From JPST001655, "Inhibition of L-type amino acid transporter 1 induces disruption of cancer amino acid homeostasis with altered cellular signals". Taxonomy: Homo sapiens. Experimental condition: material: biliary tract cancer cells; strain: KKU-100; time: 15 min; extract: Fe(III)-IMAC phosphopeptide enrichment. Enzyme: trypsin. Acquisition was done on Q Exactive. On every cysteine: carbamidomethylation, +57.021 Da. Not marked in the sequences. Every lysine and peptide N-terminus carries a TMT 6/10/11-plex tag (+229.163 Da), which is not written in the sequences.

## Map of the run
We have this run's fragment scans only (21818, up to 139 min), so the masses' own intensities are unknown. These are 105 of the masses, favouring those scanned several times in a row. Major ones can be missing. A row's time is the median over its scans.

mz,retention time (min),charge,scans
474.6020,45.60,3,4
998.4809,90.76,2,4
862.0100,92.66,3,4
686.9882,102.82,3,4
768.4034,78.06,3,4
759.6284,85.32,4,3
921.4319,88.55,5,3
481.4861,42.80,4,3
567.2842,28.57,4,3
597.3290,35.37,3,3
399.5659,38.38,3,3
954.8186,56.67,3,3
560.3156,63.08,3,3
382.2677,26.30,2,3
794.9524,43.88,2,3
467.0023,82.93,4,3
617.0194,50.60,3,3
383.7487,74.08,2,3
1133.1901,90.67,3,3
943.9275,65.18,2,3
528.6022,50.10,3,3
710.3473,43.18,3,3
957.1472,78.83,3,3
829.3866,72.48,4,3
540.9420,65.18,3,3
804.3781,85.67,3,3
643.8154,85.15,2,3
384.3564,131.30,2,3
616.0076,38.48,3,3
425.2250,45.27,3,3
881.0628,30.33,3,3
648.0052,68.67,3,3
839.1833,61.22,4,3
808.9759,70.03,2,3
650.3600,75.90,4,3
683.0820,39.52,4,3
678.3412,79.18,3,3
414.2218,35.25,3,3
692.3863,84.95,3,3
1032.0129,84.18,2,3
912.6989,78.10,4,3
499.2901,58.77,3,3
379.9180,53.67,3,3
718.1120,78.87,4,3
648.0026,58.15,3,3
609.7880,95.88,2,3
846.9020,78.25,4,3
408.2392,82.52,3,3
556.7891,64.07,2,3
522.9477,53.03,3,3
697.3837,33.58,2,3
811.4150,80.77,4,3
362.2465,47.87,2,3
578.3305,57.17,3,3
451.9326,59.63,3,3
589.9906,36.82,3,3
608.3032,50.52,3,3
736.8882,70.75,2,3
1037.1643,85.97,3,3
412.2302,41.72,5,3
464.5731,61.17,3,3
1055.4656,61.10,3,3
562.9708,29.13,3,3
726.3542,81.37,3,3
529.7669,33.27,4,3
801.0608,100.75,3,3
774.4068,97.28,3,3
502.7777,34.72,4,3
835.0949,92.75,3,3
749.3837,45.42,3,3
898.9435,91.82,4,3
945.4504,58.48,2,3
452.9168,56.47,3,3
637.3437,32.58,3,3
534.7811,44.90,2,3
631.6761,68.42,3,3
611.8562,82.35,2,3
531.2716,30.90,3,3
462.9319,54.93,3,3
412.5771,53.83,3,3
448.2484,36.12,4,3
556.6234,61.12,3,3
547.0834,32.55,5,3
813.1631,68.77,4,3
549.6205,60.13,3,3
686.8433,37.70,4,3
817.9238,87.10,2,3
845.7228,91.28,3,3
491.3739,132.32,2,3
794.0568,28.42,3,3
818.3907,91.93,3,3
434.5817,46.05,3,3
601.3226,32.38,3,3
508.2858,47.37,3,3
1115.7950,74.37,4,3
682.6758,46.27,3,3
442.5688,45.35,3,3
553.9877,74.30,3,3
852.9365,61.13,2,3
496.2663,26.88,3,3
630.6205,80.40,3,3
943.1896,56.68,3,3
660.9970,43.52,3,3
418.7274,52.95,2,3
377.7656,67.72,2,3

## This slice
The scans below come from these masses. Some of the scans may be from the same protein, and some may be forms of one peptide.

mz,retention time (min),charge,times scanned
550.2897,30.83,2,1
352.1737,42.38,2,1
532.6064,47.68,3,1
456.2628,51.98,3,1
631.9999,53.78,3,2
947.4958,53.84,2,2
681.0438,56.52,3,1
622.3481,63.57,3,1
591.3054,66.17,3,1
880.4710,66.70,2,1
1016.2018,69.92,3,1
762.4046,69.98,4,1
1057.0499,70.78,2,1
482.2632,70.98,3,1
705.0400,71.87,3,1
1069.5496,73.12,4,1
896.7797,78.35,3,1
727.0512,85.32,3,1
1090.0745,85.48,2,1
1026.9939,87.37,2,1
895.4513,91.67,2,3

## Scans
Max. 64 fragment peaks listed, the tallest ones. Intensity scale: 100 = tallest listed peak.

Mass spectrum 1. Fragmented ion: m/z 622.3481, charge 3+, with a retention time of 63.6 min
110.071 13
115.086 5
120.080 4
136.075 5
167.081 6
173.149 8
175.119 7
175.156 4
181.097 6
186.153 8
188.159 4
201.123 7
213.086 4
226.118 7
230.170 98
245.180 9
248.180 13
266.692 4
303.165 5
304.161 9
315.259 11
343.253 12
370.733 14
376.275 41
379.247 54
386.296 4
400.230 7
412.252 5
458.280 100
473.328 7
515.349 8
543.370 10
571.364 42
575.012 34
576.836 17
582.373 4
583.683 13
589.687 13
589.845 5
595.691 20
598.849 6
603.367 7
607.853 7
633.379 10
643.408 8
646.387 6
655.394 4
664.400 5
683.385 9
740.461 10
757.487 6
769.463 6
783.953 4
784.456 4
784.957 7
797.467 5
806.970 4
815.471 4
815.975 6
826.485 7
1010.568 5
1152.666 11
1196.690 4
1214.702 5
Candidate peptides:
* LDIPTGTT(+79.97)PQRK	75%
* LDIPTGT(+79.97)TPQRK	25%
Too few site-determining ions to place the modification firmly.
Fragment assignments for the first candidate: 226.118 = int(PQ), 230.170 = whole tag, 266.692 = y(2)++, 315.259 = a(1), 343.253 = b(1), 370.733 = y(4)-NH3++, 376.275 = y(1), 379.247 = y(4)++, 458.280 = b(2), 515.349 = y(2)-NH3, 543.370 = a(3), 571.364 = b(3), 589.687 = parent-H3PO4+++, 598.849 = y(9)-H3PO4++, 643.408 = y(3)-NH3, 655.394 = y(10)-H3PO4++, 740.461 = y(4)-NH3, 757.487 = y(4), 769.463 = b(5), 826.485 = b(6), 1010.568 = b(8)-H3PO4, 1196.690 = y(9)-H3PO4

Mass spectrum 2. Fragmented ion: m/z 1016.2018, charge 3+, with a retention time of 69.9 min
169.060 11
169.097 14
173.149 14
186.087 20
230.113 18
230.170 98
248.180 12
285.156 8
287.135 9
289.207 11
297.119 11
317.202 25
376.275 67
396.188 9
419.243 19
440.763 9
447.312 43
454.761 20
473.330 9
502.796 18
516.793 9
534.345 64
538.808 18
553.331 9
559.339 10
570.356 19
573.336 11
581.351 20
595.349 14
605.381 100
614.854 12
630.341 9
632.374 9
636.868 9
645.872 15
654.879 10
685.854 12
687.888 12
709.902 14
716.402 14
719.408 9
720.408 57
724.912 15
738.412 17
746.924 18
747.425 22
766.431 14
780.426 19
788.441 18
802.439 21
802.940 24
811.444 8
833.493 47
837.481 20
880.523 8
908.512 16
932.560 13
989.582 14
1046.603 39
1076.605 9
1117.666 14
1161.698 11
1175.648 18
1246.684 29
Candidate peptides:
* SPRPTS(+79.97)APAITQGQVAEGGVLDASAK	75%
* SPRPT(+79.97)SAPAITQGQVAEGGVLDASAK	20%
Too few site-determining ions to place the modification firmly.
Fragment assignments for the first candidate: 169.097 = int(AP), 186.087 = int(QG), 230.113 = int(TQ), 230.170 = whole tag, 285.156 = int(GQV), 287.135 = int(TQG), 289.207 = a(1), 317.202 = b(1), 376.275 = y(1), 419.243 = b(6)-H3PO4++, 447.312 = y(2), 454.761 = b(7)-H3PO4++, 534.345 = y(3), 538.808 = b(9)-H3PO4++, 553.331 = b(3)-NH3, 570.356 = b(3), 595.349 = b(10)-H3PO4++, 605.381 = y(4), 645.872 = b(11)-H3PO4++, 685.854 = b(11)-H2O++, 709.902 = b(12)-H3PO4++, 720.408 = y(5), 738.412 = b(13)-H3PO4++, 802.439 = b(14)-H3PO4++, 802.940 = b(14)-H3PO4++ M+1, 833.493 = y(6), 837.481 = b(6)-H3PO4, 908.512 = b(7)-H3PO4, 932.560 = y(7), 989.582 = y(8), 1046.603 = y(9), 1076.605 = b(9)-H3PO4, 1175.648 = y(10), 1246.684 = y(11)

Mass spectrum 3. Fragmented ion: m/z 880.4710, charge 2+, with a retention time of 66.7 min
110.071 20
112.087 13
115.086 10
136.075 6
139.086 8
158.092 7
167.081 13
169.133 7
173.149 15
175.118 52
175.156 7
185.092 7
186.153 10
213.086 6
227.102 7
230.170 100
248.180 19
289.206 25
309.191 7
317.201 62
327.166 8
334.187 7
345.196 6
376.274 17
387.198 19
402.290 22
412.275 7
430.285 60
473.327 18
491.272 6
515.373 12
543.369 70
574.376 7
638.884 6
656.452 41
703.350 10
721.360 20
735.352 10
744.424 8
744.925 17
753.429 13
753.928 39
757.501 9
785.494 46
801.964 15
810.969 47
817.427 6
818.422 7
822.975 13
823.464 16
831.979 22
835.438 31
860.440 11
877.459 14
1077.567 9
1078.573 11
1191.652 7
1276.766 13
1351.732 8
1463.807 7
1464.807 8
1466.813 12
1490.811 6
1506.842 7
Candidate peptides:
* SLLLEPPRGT(+79.97)PDR	99%
Fragment assignments: 112.087 = immonium R-NH3, 158.092 = y(1)-NH3, 175.118 = y(1), 230.170 = whole tag, 289.206 = a(1), 317.201 = b(1), 387.198 = y(3), 402.290 = a(2), 412.275 = b(2)-H2O, 430.285 = b(2), 515.373 = a(3), 543.369 = b(3), 656.452 = b(4), 744.424 = b(12)-H3PO4++, 757.501 = a(5), 785.494 = b(5), 877.459 = y(8)-H3PO4

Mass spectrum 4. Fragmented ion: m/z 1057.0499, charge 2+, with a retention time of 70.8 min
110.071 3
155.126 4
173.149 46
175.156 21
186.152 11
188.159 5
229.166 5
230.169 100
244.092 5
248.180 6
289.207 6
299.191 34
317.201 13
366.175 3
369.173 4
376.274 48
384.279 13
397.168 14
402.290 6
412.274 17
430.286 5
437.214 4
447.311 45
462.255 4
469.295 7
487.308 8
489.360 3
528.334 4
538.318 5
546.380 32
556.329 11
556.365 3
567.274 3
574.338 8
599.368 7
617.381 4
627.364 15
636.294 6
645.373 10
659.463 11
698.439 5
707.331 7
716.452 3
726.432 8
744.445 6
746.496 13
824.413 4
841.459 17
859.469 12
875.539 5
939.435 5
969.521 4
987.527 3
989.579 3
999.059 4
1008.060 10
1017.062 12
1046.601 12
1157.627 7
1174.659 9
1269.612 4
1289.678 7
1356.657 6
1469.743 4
Candidate peptides:
* S(+79.97)IGSAVDQGNESIVAK	98%
Fragment assignments: 230.169 = whole tag, 244.092 = int(DQ), 369.173 = a(1), 376.274 = y(1), 397.168 = b(1), 412.274 = b(2)-H3PO4, 430.286 = y(2)-NH3, 447.311 = y(2), 469.295 = b(3)-H3PO4, 546.380 = y(3), 556.329 = b(4)-H3PO4, 567.274 = b(3), 627.364 = b(5)-H3PO4, 636.294 = b(4)-H2O, 659.463 = y(4), 707.331 = b(5)-H2O, 726.432 = b(6)-H3PO4, 746.496 = y(5), 824.413 = b(6), 841.459 = b(7)-H3PO4, 875.539 = y(6), 939.435 = b(7), 969.521 = b(8)-H3PO4, 989.579 = y(7), 1008.060 = parent-H3PO4++, 1046.601 = y(8), 1157.627 = y(9)-NH3, 1174.659 = y(9), 1289.678 = y(10), 1356.657 = b(12)-H3PO4, 1469.743 = b(13)-H3PO4

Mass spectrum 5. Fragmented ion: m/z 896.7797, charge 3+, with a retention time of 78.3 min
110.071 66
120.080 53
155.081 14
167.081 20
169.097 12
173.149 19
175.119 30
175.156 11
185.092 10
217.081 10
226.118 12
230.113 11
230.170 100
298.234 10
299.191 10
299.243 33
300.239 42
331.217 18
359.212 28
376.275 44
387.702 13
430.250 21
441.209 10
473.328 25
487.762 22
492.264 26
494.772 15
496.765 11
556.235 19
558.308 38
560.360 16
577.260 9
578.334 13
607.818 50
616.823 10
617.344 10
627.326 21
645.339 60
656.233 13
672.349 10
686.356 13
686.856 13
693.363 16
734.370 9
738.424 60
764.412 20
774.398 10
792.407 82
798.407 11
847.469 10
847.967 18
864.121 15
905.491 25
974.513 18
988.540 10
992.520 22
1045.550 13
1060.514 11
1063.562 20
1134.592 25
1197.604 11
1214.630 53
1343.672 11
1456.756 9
Candidate peptides:
* EAQSFISAAIEPES(+79.97)GKSNER	50%
* EAQSFISAAIEPESGKS(+79.97)NER	50%
Too few site-determining ions to place the modification firmly.
Fragment assignments for the first candidate: 120.080 = immonium F, 175.119 = y(1), 230.113 = int(SAA), 230.170 = whole tag, 331.217 = a(1), 359.212 = b(1), 430.250 = b(2), 494.772 = y(7)-H3PO4++, 558.308 = b(3), 607.818 = y(9)-H3PO4++, 617.344 = a(4), 627.326 = b(4)-H2O, 645.339 = b(4), 764.412 = a(5), 774.398 = b(5)-H2O, 792.407 = b(5), 864.121 = parent-H3PO4+++, 905.491 = b(6), 974.513 = b(7)-H2O, 988.540 = y(7)-H3PO4, 992.520 = b(7), 1045.550 = b(8)-H2O, 1063.562 = b(8), 1134.592 = b(9), 1214.630 = y(9)-H3PO4, 1343.672 = y(10)-H3PO4, 1456.756 = b(12)-NH3

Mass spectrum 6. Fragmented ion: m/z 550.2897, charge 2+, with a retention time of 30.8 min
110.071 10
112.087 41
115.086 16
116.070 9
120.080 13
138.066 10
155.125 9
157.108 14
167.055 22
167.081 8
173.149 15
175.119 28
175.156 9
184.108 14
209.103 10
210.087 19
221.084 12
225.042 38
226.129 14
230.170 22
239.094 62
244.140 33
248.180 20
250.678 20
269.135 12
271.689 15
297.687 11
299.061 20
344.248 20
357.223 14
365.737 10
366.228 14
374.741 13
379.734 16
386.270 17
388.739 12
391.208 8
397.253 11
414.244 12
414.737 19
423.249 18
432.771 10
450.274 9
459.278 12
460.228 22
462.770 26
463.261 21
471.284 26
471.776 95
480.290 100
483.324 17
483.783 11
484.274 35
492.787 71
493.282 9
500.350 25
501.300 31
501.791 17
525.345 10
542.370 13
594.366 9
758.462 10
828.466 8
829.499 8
Candidate peptides: no reliable match

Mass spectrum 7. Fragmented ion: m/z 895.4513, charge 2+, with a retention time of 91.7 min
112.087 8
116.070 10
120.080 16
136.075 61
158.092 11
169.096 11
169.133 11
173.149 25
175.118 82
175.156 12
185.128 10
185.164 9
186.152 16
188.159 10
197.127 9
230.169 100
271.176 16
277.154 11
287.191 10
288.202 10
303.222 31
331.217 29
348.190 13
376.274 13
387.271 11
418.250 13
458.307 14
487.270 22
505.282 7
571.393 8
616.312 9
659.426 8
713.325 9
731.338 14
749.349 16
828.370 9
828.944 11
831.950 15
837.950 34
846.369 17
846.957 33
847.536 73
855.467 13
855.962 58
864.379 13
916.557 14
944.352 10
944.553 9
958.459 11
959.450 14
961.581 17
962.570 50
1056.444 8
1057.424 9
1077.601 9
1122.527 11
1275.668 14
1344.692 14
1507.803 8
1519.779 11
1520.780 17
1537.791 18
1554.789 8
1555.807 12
Candidate peptides:
* TSS(+79.97)EDNLYLAVLR	98%
Fragment assignments: 112.087 = immonium R-NH3, 136.075 = immonium Y, 158.092 = y(1)-NH3, 175.118 = y(1), 230.169 = whole tag, 271.176 = y(2)-NH3, 288.202 = y(2), 303.222 = a(1), 331.217 = b(1), 348.190 = int(YLA), 387.271 = y(3), 418.250 = b(2), 458.307 = y(4), 487.270 = b(3)-H3PO4, 571.393 = y(5), 616.312 = b(4)-H3PO4, 731.338 = b(5)-H3PO4, 847.536 = y(7), 944.553 = y(8)-NH3, 958.459 = b(7)-H3PO4, 961.581 = y(8), 1056.444 = b(7)

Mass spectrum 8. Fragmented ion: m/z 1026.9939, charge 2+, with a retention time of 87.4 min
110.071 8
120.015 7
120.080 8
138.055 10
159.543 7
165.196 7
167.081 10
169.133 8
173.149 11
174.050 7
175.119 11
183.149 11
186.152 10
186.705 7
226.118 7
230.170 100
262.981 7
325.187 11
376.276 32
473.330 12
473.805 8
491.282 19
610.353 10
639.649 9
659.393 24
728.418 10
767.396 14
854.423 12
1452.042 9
Candidate peptides:
* FNFESFPES(+79.97)PGEK	99%
Fragment assignments: 120.080 = immonium F, 230.170 = whole tag, 376.276 = y(1), 491.282 = b(2), 610.353 = a(3), 659.393 = y(4), 728.418 = y(5)-H3PO4, 767.396 = b(4), 854.423 = b(5)

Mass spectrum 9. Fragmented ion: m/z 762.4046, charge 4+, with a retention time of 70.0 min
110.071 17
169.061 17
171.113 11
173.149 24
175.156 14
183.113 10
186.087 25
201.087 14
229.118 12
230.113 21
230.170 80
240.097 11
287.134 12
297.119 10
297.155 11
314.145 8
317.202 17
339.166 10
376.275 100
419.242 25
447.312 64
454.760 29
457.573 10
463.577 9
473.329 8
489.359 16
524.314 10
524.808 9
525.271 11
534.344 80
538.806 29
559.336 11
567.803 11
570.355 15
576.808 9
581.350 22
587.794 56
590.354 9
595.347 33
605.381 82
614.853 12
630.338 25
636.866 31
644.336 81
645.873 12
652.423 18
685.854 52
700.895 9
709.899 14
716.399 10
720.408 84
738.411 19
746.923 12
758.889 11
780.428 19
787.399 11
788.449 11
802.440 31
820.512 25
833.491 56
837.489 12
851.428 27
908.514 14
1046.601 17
Candidate peptides:
* SPRPTS(+79.97)APAITQGQVAEGGVLDASAK	65%
* SPRPT(+79.97)SAPAITQGQVAEGGVLDASAK	30%
Too few site-determining ions to place the modification firmly.
Fragment assignments for the first candidate: 171.113 = int(VA), 186.087 = int(QG), 201.087 = int(AE), 229.118 = int(LD), 230.113 = int(TQ), 230.170 = whole tag, 287.134 = int(TQG), 314.145 = int(QGQ), 317.202 = b(1), 376.275 = y(1), 419.242 = b(6)-H3PO4++, 447.312 = y(2), 454.760 = b(7)-H3PO4++, 534.344 = y(3), 538.806 = b(9)-H3PO4++, 570.355 = b(3), 587.794 = b(9)++, 595.347 = b(10)-H3PO4++, 605.381 = y(4), 644.336 = b(10)++, 645.873 = b(11)-H3PO4++, 685.854 = b(11)-H2O++, 709.899 = b(12)-H3PO4++, 720.408 = y(5), 738.411 = b(13)-H3PO4++, 758.889 = b(12)++, 787.399 = b(13)++, 802.440 = b(14)-H3PO4++, 833.491 = y(6), 851.428 = b(14)++, 908.514 = b(7)-H3PO4, 1046.601 = y(9)

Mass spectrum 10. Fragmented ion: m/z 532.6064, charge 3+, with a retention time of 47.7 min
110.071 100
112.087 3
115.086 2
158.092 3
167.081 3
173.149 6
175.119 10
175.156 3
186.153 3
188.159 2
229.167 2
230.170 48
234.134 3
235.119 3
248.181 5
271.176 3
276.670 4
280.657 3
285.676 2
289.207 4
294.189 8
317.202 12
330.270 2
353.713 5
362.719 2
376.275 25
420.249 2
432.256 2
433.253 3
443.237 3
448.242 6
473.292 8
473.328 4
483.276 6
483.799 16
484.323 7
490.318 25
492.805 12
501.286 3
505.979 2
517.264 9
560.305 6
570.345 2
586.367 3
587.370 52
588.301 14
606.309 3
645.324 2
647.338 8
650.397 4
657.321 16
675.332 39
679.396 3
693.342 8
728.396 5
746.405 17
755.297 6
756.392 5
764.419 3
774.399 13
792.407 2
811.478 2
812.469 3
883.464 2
Candidate peptides:
* SMS(+79.97)ASVHPNK	65%
* SMSAS(+79.97)VHPNK	35%
Too few site-determining ions to place the modification firmly.
Fragment assignments for the first candidate: 110.071 = immonium H, 230.170 = whole tag, 235.119 = int(HP), 285.676 = y(3)-NH3++, 289.207 = a(1), 294.189 = y(3)++, 317.202 = b(1), 362.719 = y(4)++, 376.275 = y(1), 420.249 = a(2), 448.242 = b(2), 473.292 = y(2)-NH3, 490.318 = y(2), 517.264 = b(3)-H3PO4, 570.345 = y(3)-NH3, 587.370 = y(3), 588.301 = b(4)-H3PO4, 675.332 = b(5)-H3PO4, 755.297 = b(5)-H2O, 774.399 = b(6)-H3PO4

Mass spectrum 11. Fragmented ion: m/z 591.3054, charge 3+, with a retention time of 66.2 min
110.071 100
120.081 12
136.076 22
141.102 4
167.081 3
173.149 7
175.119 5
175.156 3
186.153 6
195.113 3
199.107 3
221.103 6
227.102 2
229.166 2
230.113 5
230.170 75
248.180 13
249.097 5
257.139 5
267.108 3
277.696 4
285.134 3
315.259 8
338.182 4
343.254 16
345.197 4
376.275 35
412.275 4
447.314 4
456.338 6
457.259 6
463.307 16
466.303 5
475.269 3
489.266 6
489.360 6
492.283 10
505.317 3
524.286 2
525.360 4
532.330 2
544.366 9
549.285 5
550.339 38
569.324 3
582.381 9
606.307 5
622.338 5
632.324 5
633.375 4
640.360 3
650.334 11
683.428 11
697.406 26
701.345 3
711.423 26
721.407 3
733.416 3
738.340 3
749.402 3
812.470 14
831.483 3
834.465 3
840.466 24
Candidate peptides:
* LIS(+79.97)GEEHFSSK	99%
Fragment assignments: 110.071 = immonium H, 120.081 = immonium F, 230.170 = whole tag, 249.097 = int(EH-H2O), 257.139 = int(HF-CO), 267.108 = int(EH), 285.134 = int(HF), 315.259 = a(1), 343.254 = b(1), 376.275 = y(1), 456.338 = b(2), 463.307 = y(2), 489.266 = b(7)-H3PO4++, 525.360 = b(3)-H3PO4, 532.330 = y(3)-H2O, 550.339 = y(3), 582.381 = b(4)-H3PO4, 697.406 = y(4), 711.423 = b(5)-H3PO4, 834.465 = y(5), 840.466 = b(6)-H3PO4

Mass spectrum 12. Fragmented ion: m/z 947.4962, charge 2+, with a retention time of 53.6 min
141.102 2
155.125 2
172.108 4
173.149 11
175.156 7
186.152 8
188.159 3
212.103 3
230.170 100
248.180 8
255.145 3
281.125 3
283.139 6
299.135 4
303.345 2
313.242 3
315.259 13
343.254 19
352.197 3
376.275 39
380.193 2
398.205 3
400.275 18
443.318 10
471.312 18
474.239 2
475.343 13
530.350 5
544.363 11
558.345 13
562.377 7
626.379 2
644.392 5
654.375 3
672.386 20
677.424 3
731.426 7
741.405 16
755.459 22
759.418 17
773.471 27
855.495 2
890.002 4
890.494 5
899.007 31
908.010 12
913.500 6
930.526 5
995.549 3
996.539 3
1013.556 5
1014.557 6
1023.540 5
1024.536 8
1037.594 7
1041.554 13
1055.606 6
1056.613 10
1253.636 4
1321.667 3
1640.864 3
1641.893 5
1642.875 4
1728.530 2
Candidate peptides:
* LGASNSPGQPNS(+79.97)VK	80%
* LGASNS(+79.97)PGQPNSVK	20%
Too few site-determining ions to place the modification firmly.
Fragment assignments for the first candidate: 212.103 = int(PN), 230.170 = whole tag, 281.125 = int(NSP-H2O), 283.139 = int(PGQ), 299.135 = int(NSP), 315.259 = a(1), 343.254 = b(1), 376.275 = y(1), 380.193 = int(PGQP), 400.275 = b(2), 443.318 = a(3), 471.312 = b(3), 475.343 = y(2), 530.350 = a(4), 544.363 = y(3)-H3PO4, 558.345 = b(4), 644.392 = a(5), 654.375 = b(5)-H2O, 672.386 = b(5), 731.426 = a(6), 741.405 = b(6)-H2O, 755.459 = y(5)-H3PO4, 759.418 = b(6), 913.500 = b(8), 1013.556 = a(9), 1014.557 = a(9) M+1, 1023.540 = b(9)-H2O, 1037.594 = y(8)-H3PO4, 1041.554 = b(9), 1321.667 = b(12)-H3PO4

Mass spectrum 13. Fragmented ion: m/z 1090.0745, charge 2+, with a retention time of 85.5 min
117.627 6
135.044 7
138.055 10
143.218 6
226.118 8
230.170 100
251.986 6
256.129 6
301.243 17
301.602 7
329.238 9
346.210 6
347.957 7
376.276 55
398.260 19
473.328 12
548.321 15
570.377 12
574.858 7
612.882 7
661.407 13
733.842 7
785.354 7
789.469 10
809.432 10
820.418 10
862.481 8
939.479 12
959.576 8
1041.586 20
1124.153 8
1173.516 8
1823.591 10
Candidate peptides:
* VS(+79.97)EGGPAEIAGLQIGDK	99%
Fragment assignments: 226.118 = int(GPA), 230.170 = whole tag, 301.243 = a(1), 329.238 = b(1), 376.276 = y(1), 398.260 = b(2)-H3PO4, 548.321 = y(3), 661.407 = y(4), 789.469 = y(5), 809.432 = b(7)-H3PO4, 959.576 = y(7)

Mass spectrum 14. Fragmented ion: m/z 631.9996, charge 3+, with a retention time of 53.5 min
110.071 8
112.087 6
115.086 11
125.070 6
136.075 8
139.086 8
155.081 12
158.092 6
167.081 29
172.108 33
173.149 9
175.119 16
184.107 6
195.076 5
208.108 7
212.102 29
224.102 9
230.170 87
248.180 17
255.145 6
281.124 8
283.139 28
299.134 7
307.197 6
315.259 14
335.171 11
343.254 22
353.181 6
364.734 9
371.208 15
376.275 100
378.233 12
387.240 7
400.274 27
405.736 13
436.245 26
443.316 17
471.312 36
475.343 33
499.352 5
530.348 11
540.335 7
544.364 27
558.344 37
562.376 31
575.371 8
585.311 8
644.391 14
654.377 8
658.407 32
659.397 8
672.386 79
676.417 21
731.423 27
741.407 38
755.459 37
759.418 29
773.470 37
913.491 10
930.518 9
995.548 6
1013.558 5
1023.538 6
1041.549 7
Candidate peptides:
* LGASNS(+79.97)PGQPNSVK	90%
* LGASNSPGQPNS(+79.97)VK	10%
Too few site-determining ions to place the modification firmly.
Fragment assignments for the first candidate: 155.081 = int(PG), 184.107 = int(PN-CO), 212.102 = int(PN), 230.170 = whole tag, 281.124 = int(PNS-H2O), 283.139 = int(PGQ), 299.134 = int(PNS), 315.259 = a(1), 343.254 = b(1), 376.275 = y(1), 378.233 = y(5)-H2O++, 387.240 = y(5)++, 400.274 = b(2), 443.316 = a(3), 471.312 = b(3), 475.343 = y(2), 530.348 = a(4), 540.335 = b(4)-H2O, 544.364 = y(3)-H2O, 558.344 = b(4), 562.376 = y(3), 644.391 = a(5), 654.377 = b(5)-H2O, 658.407 = y(4)-H2O, 659.397 = y(4)-NH3, 672.386 = b(5), 676.417 = y(4), 741.407 = b(6)-H3PO4, 755.459 = y(5)-H2O, 773.470 = y(5), 1023.538 = b(9)-H3PO4

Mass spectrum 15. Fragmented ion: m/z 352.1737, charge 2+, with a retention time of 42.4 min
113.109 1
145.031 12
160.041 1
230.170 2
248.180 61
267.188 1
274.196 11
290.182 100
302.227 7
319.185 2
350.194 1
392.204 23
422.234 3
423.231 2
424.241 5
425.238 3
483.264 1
Candidate peptides: unidentified

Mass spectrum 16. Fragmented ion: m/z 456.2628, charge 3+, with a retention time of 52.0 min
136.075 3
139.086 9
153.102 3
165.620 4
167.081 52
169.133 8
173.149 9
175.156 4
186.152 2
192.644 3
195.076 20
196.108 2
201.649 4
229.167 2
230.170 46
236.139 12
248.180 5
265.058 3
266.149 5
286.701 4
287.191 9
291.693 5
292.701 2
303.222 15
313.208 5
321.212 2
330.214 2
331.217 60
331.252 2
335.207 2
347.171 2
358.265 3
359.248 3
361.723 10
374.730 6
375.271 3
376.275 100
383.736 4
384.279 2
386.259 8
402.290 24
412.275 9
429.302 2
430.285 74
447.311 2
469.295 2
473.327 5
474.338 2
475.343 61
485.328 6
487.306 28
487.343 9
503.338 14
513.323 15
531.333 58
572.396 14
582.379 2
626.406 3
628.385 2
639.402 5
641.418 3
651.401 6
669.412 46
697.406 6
Candidate peptides:
* AALPDLT(+79.97)K	95%
Fragment assignments: 230.170 = whole tag, 286.701 = y(3)-H3PO4++, 358.265 = y(1)-H2O, 359.248 = y(1)-NH3, 376.275 = y(1), 485.328 = b(3), 572.396 = y(3)-H3PO4, 582.379 = b(4), 669.412 = a(5), 697.406 = b(5)

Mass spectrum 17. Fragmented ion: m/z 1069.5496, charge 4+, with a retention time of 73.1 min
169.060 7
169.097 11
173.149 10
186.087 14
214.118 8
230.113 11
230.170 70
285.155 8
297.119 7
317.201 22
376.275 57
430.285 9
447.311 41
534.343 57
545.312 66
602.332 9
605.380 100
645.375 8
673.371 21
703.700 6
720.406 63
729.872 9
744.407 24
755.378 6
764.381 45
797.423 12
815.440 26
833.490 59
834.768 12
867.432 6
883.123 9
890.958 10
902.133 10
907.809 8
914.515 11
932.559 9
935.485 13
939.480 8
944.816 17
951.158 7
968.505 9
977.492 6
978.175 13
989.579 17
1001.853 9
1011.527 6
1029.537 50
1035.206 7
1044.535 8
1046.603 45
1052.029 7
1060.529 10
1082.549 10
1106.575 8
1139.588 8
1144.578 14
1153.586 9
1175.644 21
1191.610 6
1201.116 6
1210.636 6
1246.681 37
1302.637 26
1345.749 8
Candidate peptides:
* SLDGAAAVDSADRS(+79.97)PRPTSAPAITQGQVAEGGVLDASAK	95%
Fragment assignments: 169.097 = int(AP), 186.087 = int(QG), 214.118 = int(AAA), 230.113 = int(TQ), 230.170 = whole tag, 285.155 = int(GQV), 317.201 = b(1), 376.275 = y(1), 430.285 = b(2), 447.311 = y(2), 534.343 = y(3), 545.312 = b(3), 602.332 = b(4), 605.380 = y(4), 645.375 = a(5), 673.371 = b(5), 720.406 = y(5), 729.872 = b(13)++, 744.407 = b(6), 764.381 = b(14)-H3PO4++, 815.440 = b(7), 833.490 = y(6), 890.958 = b(16)-H3PO4++, 914.515 = b(8), 932.559 = y(7), 939.480 = b(17)-H3PO4++, 989.579 = y(8), 1011.527 = b(9)-H2O, 1029.537 = b(9), 1046.603 = y(9), 1175.644 = y(10), 1246.681 = y(11), 1302.637 = b(12), 1345.749 = y(12)

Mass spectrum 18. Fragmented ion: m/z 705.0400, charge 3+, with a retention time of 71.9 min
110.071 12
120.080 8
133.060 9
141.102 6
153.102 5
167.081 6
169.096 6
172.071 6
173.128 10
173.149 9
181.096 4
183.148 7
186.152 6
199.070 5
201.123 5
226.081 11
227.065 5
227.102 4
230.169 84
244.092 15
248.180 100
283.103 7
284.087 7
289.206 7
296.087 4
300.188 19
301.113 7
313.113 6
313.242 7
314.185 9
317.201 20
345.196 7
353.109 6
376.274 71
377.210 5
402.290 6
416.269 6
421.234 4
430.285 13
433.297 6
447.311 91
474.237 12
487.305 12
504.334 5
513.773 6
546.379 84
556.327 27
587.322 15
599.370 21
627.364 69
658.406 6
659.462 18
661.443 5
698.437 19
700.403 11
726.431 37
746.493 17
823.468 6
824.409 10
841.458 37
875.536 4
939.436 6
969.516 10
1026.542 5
Same neutral mass as scan 4, at another charge. A modification may sit on another residue here, which would move the fragments between the two sites. Recurring here: scan 4's b(6), b(7), y(1), y(2), y(3), y(4), y(5) and y(6).
Candidate peptides:
* SIGS(+79.97)AVDQGNESIVAK	90%
Fragment assignments: 172.071 = int(GN), 173.128 = int(SI-CO), 201.123 = int(SI), 230.169 = whole tag, 244.092 = int(DQ), 289.206 = a(1), 300.188 = int(SIV), 301.113 = int(DQG), 317.201 = b(1), 376.274 = y(1), 402.290 = a(2), 430.285 = b(2), 447.311 = y(2), 487.305 = b(3), 546.379 = y(3), 556.327 = b(4)-H3PO4, 627.364 = b(5)-H3PO4, 659.462 = y(4), 726.431 = b(6)-H3PO4, 746.493 = y(5), 824.409 = b(6), 841.458 = b(7)-H3PO4, 875.536 = y(6), 939.436 = b(7), 969.516 = b(8)-H3PO4, 1026.542 = b(9)-H3PO4

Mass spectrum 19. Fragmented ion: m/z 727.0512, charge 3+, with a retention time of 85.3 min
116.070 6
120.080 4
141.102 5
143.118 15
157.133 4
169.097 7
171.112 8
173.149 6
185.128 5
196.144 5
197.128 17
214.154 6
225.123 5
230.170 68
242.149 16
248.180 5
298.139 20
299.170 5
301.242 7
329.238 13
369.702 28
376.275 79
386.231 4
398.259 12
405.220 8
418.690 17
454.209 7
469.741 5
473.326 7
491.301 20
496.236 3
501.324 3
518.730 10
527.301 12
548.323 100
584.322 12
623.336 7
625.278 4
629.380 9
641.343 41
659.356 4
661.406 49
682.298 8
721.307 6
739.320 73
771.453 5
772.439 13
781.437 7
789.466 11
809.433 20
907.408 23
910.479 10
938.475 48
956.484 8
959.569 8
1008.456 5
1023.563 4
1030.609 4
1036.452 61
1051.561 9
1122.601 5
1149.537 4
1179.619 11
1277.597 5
The same neutral mass as scan 13, in a different charge state and at about the same time. Shared peaks include that scan's b(1), y(1), y(3), y(4), y(5) and y(7).
Candidate peptides:
* VS(+79.97)EGGPAEIAGLQIGDK	99%
Fragment assignments: 141.102 = int(PA-CO), 143.118 = int(GL-CO), 157.133 = int(IA-CO), 169.097 = int(PA), 171.112 = int(GL), 185.128 = int(IA), 214.154 = int(LQ-CO), 230.170 = whole tag, 242.149 = int(LQ), 298.139 = int(PAE), 299.170 = int(GLQ), 301.242 = a(1), 329.238 = b(1), 376.275 = y(1), 386.231 = y(5)-H2O++, 398.259 = b(2)-H3PO4, 491.301 = y(2), 496.236 = b(2), 527.301 = b(3)-H3PO4, 548.323 = y(3), 584.322 = b(4)-H3PO4, 625.278 = b(3), 641.343 = b(5)-H3PO4, 661.406 = y(4), 682.298 = b(4), 721.307 = b(5)-H2O, 739.320 = b(5), 771.453 = y(5)-H2O, 772.439 = y(5)-NH3, 789.466 = y(5), 809.433 = b(7)-H3PO4, 907.408 = b(7), 938.475 = b(8)-H3PO4, 959.569 = y(7), 1008.456 = a(8), 1030.609 = y(8), 1036.452 = b(8), 1051.561 = b(9)-H3PO4, 1122.601 = b(10)-H3PO4, 1149.537 = b(9), 1179.619 = b(11)-H3PO4, 1277.597 = b(11)

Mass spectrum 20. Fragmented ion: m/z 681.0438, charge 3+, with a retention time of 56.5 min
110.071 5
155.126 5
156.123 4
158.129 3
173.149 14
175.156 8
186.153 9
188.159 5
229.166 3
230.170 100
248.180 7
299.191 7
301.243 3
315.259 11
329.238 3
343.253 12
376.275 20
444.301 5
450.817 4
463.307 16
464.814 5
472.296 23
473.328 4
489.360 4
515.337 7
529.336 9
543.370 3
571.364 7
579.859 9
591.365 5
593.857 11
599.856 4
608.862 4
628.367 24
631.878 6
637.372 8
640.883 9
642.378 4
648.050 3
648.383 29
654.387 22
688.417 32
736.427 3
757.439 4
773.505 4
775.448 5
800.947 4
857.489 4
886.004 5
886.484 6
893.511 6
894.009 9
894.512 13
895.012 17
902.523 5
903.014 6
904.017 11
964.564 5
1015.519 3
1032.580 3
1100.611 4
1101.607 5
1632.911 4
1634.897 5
Candidate peptides:
* IEVKEES(+79.97)PQSK	99%
Fragment assignments: 230.170 = whole tag, 315.259 = a(1), 343.253 = b(1), 376.275 = y(1), 444.301 = a(2), 463.307 = y(2), 464.814 = b(4)++, 472.296 = b(2), 529.336 = b(5)++, 543.370 = a(3), 571.364 = b(3), 591.365 = y(3), 593.857 = b(6)++, 628.367 = b(7)-H3PO4++, 648.383 = parent-H3PO4+++, 688.417 = y(4), 736.427 = y(9)-H3PO4++, 757.439 = y(5)-H3PO4, 800.947 = y(10)-H3PO4++, 886.484 = y(6)-H3PO4, 1015.519 = y(7)-H3PO4

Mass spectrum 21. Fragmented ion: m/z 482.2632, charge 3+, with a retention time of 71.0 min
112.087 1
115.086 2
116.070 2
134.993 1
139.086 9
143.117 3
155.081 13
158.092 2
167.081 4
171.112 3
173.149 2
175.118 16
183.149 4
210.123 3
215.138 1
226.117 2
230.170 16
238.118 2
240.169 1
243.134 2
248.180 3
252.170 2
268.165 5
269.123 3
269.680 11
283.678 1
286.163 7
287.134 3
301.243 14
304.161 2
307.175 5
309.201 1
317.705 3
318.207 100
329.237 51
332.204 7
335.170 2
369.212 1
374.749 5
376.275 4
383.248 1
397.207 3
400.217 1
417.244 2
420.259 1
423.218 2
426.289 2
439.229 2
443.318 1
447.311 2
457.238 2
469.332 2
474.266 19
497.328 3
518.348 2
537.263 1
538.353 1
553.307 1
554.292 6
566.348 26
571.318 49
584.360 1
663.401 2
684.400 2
Candidate peptides:
* VPAS(+79.97)PLPGLER	99%
Fragment assignments: 112.087 = immonium R-NH3, 143.117 = int(GL-CO), 155.081 = int(PG), 158.092 = y(1)-NH3, 171.112 = int(GL), 175.118 = y(1), 215.138 = int(LE-CO), 230.170 = whole tag, 243.134 = int(LE), 268.165 = int(LPG), 286.163 = y(5)++, 287.134 = y(2)-NH3, 301.243 = a(1), 304.161 = y(2), 329.237 = b(1), 397.207 = int(PGLE), 400.217 = y(3)-NH3, 417.244 = y(3), 426.289 = b(2), 457.238 = y(4)-NH3, 469.332 = a(3), 474.266 = y(4), 497.328 = b(3), 553.307 = y(5)-H2O, 554.292 = y(5)-NH3, 566.348 = b(4)-H3PO4, 571.318 = y(5), 663.401 = b(5)-H3PO4, 684.400 = y(6)

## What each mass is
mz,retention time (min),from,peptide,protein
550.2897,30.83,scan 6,unknown,-
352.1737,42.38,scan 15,unknown,-
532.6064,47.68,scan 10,SMS(+79.97)ASVHPNK (site uncertain),MARK2
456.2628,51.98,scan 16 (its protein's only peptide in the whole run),AALPDLT(+79.97)K,DNAJC3 (rests on one peptide)
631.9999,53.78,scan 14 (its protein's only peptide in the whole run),LGASNS(+79.97)PGQPNSVK (site uncertain),RBM25 (rests on one peptide)
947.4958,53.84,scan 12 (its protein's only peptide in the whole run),LGASNSPGQPNS(+79.97)VK (site uncertain),RBM25 (rests on one peptide)
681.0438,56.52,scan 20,IEVKEES(+79.97)PQSK,EPB41
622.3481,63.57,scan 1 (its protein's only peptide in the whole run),LDIPTGTT(+79.97)PQRK (site uncertain),KIF11 (rests on one peptide)
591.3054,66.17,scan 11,LIS(+79.97)GEEHFSSK,DCUN1D5
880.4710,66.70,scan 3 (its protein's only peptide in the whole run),SLLLEPPRGT(+79.97)PDR,KLHL22 (rests on one peptide)
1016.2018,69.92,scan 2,SPRPTS(+79.97)APAITQGQVAEGGVLDASAK (site uncertain),EPB41
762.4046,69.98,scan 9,SPRPTS(+79.97)APAITQGQVAEGGVLDASAK (site uncertain),EPB41
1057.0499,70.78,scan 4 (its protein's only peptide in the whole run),S(+79.97)IGSAVDQGNESIVAK,RACGAP1 (rests on one peptide)
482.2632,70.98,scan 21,VPAS(+79.97)PLPGLER,MARK2
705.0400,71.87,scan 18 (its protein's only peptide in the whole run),SIGS(+79.97)AVDQGNESIVAK,RACGAP1 (rests on one peptide)
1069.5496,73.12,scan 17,SLDGAAAVDSADRS(+79.97)PRPTSAPAITQGQVAEGGVLDASAK,EPB41
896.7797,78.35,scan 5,EAQSFISAAIEPES(+79.97)GKSNER (site uncertain),SREK1
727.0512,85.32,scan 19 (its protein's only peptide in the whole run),VS(+79.97)EGGPAEIAGLQIGDK,TAX1BP3 (rests on one peptide)
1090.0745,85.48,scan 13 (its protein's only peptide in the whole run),VS(+79.97)EGGPAEIAGLQIGDK,TAX1BP3 (rests on one peptide)
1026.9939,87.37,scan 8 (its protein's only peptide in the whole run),FNFESFPES(+79.97)PGEK,TRAPPC9 (rests on one peptide)
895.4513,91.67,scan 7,TSS(+79.97)EDNLYLAVLR,PLEC

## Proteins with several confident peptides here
- Scans 2, 9, 17 and 20: 3 peptides of Protein 4.1 (EPB41, P11171). These scans cover residues 182-192 and 542-580 of its 864 residues.
- Scans 10 and 21: 2 peptides of Serine/threonine-protein kinase MARK2 (MARK2, Q7KZI7). These scans cover residues 453-463 and 533-542 of its 788 residues.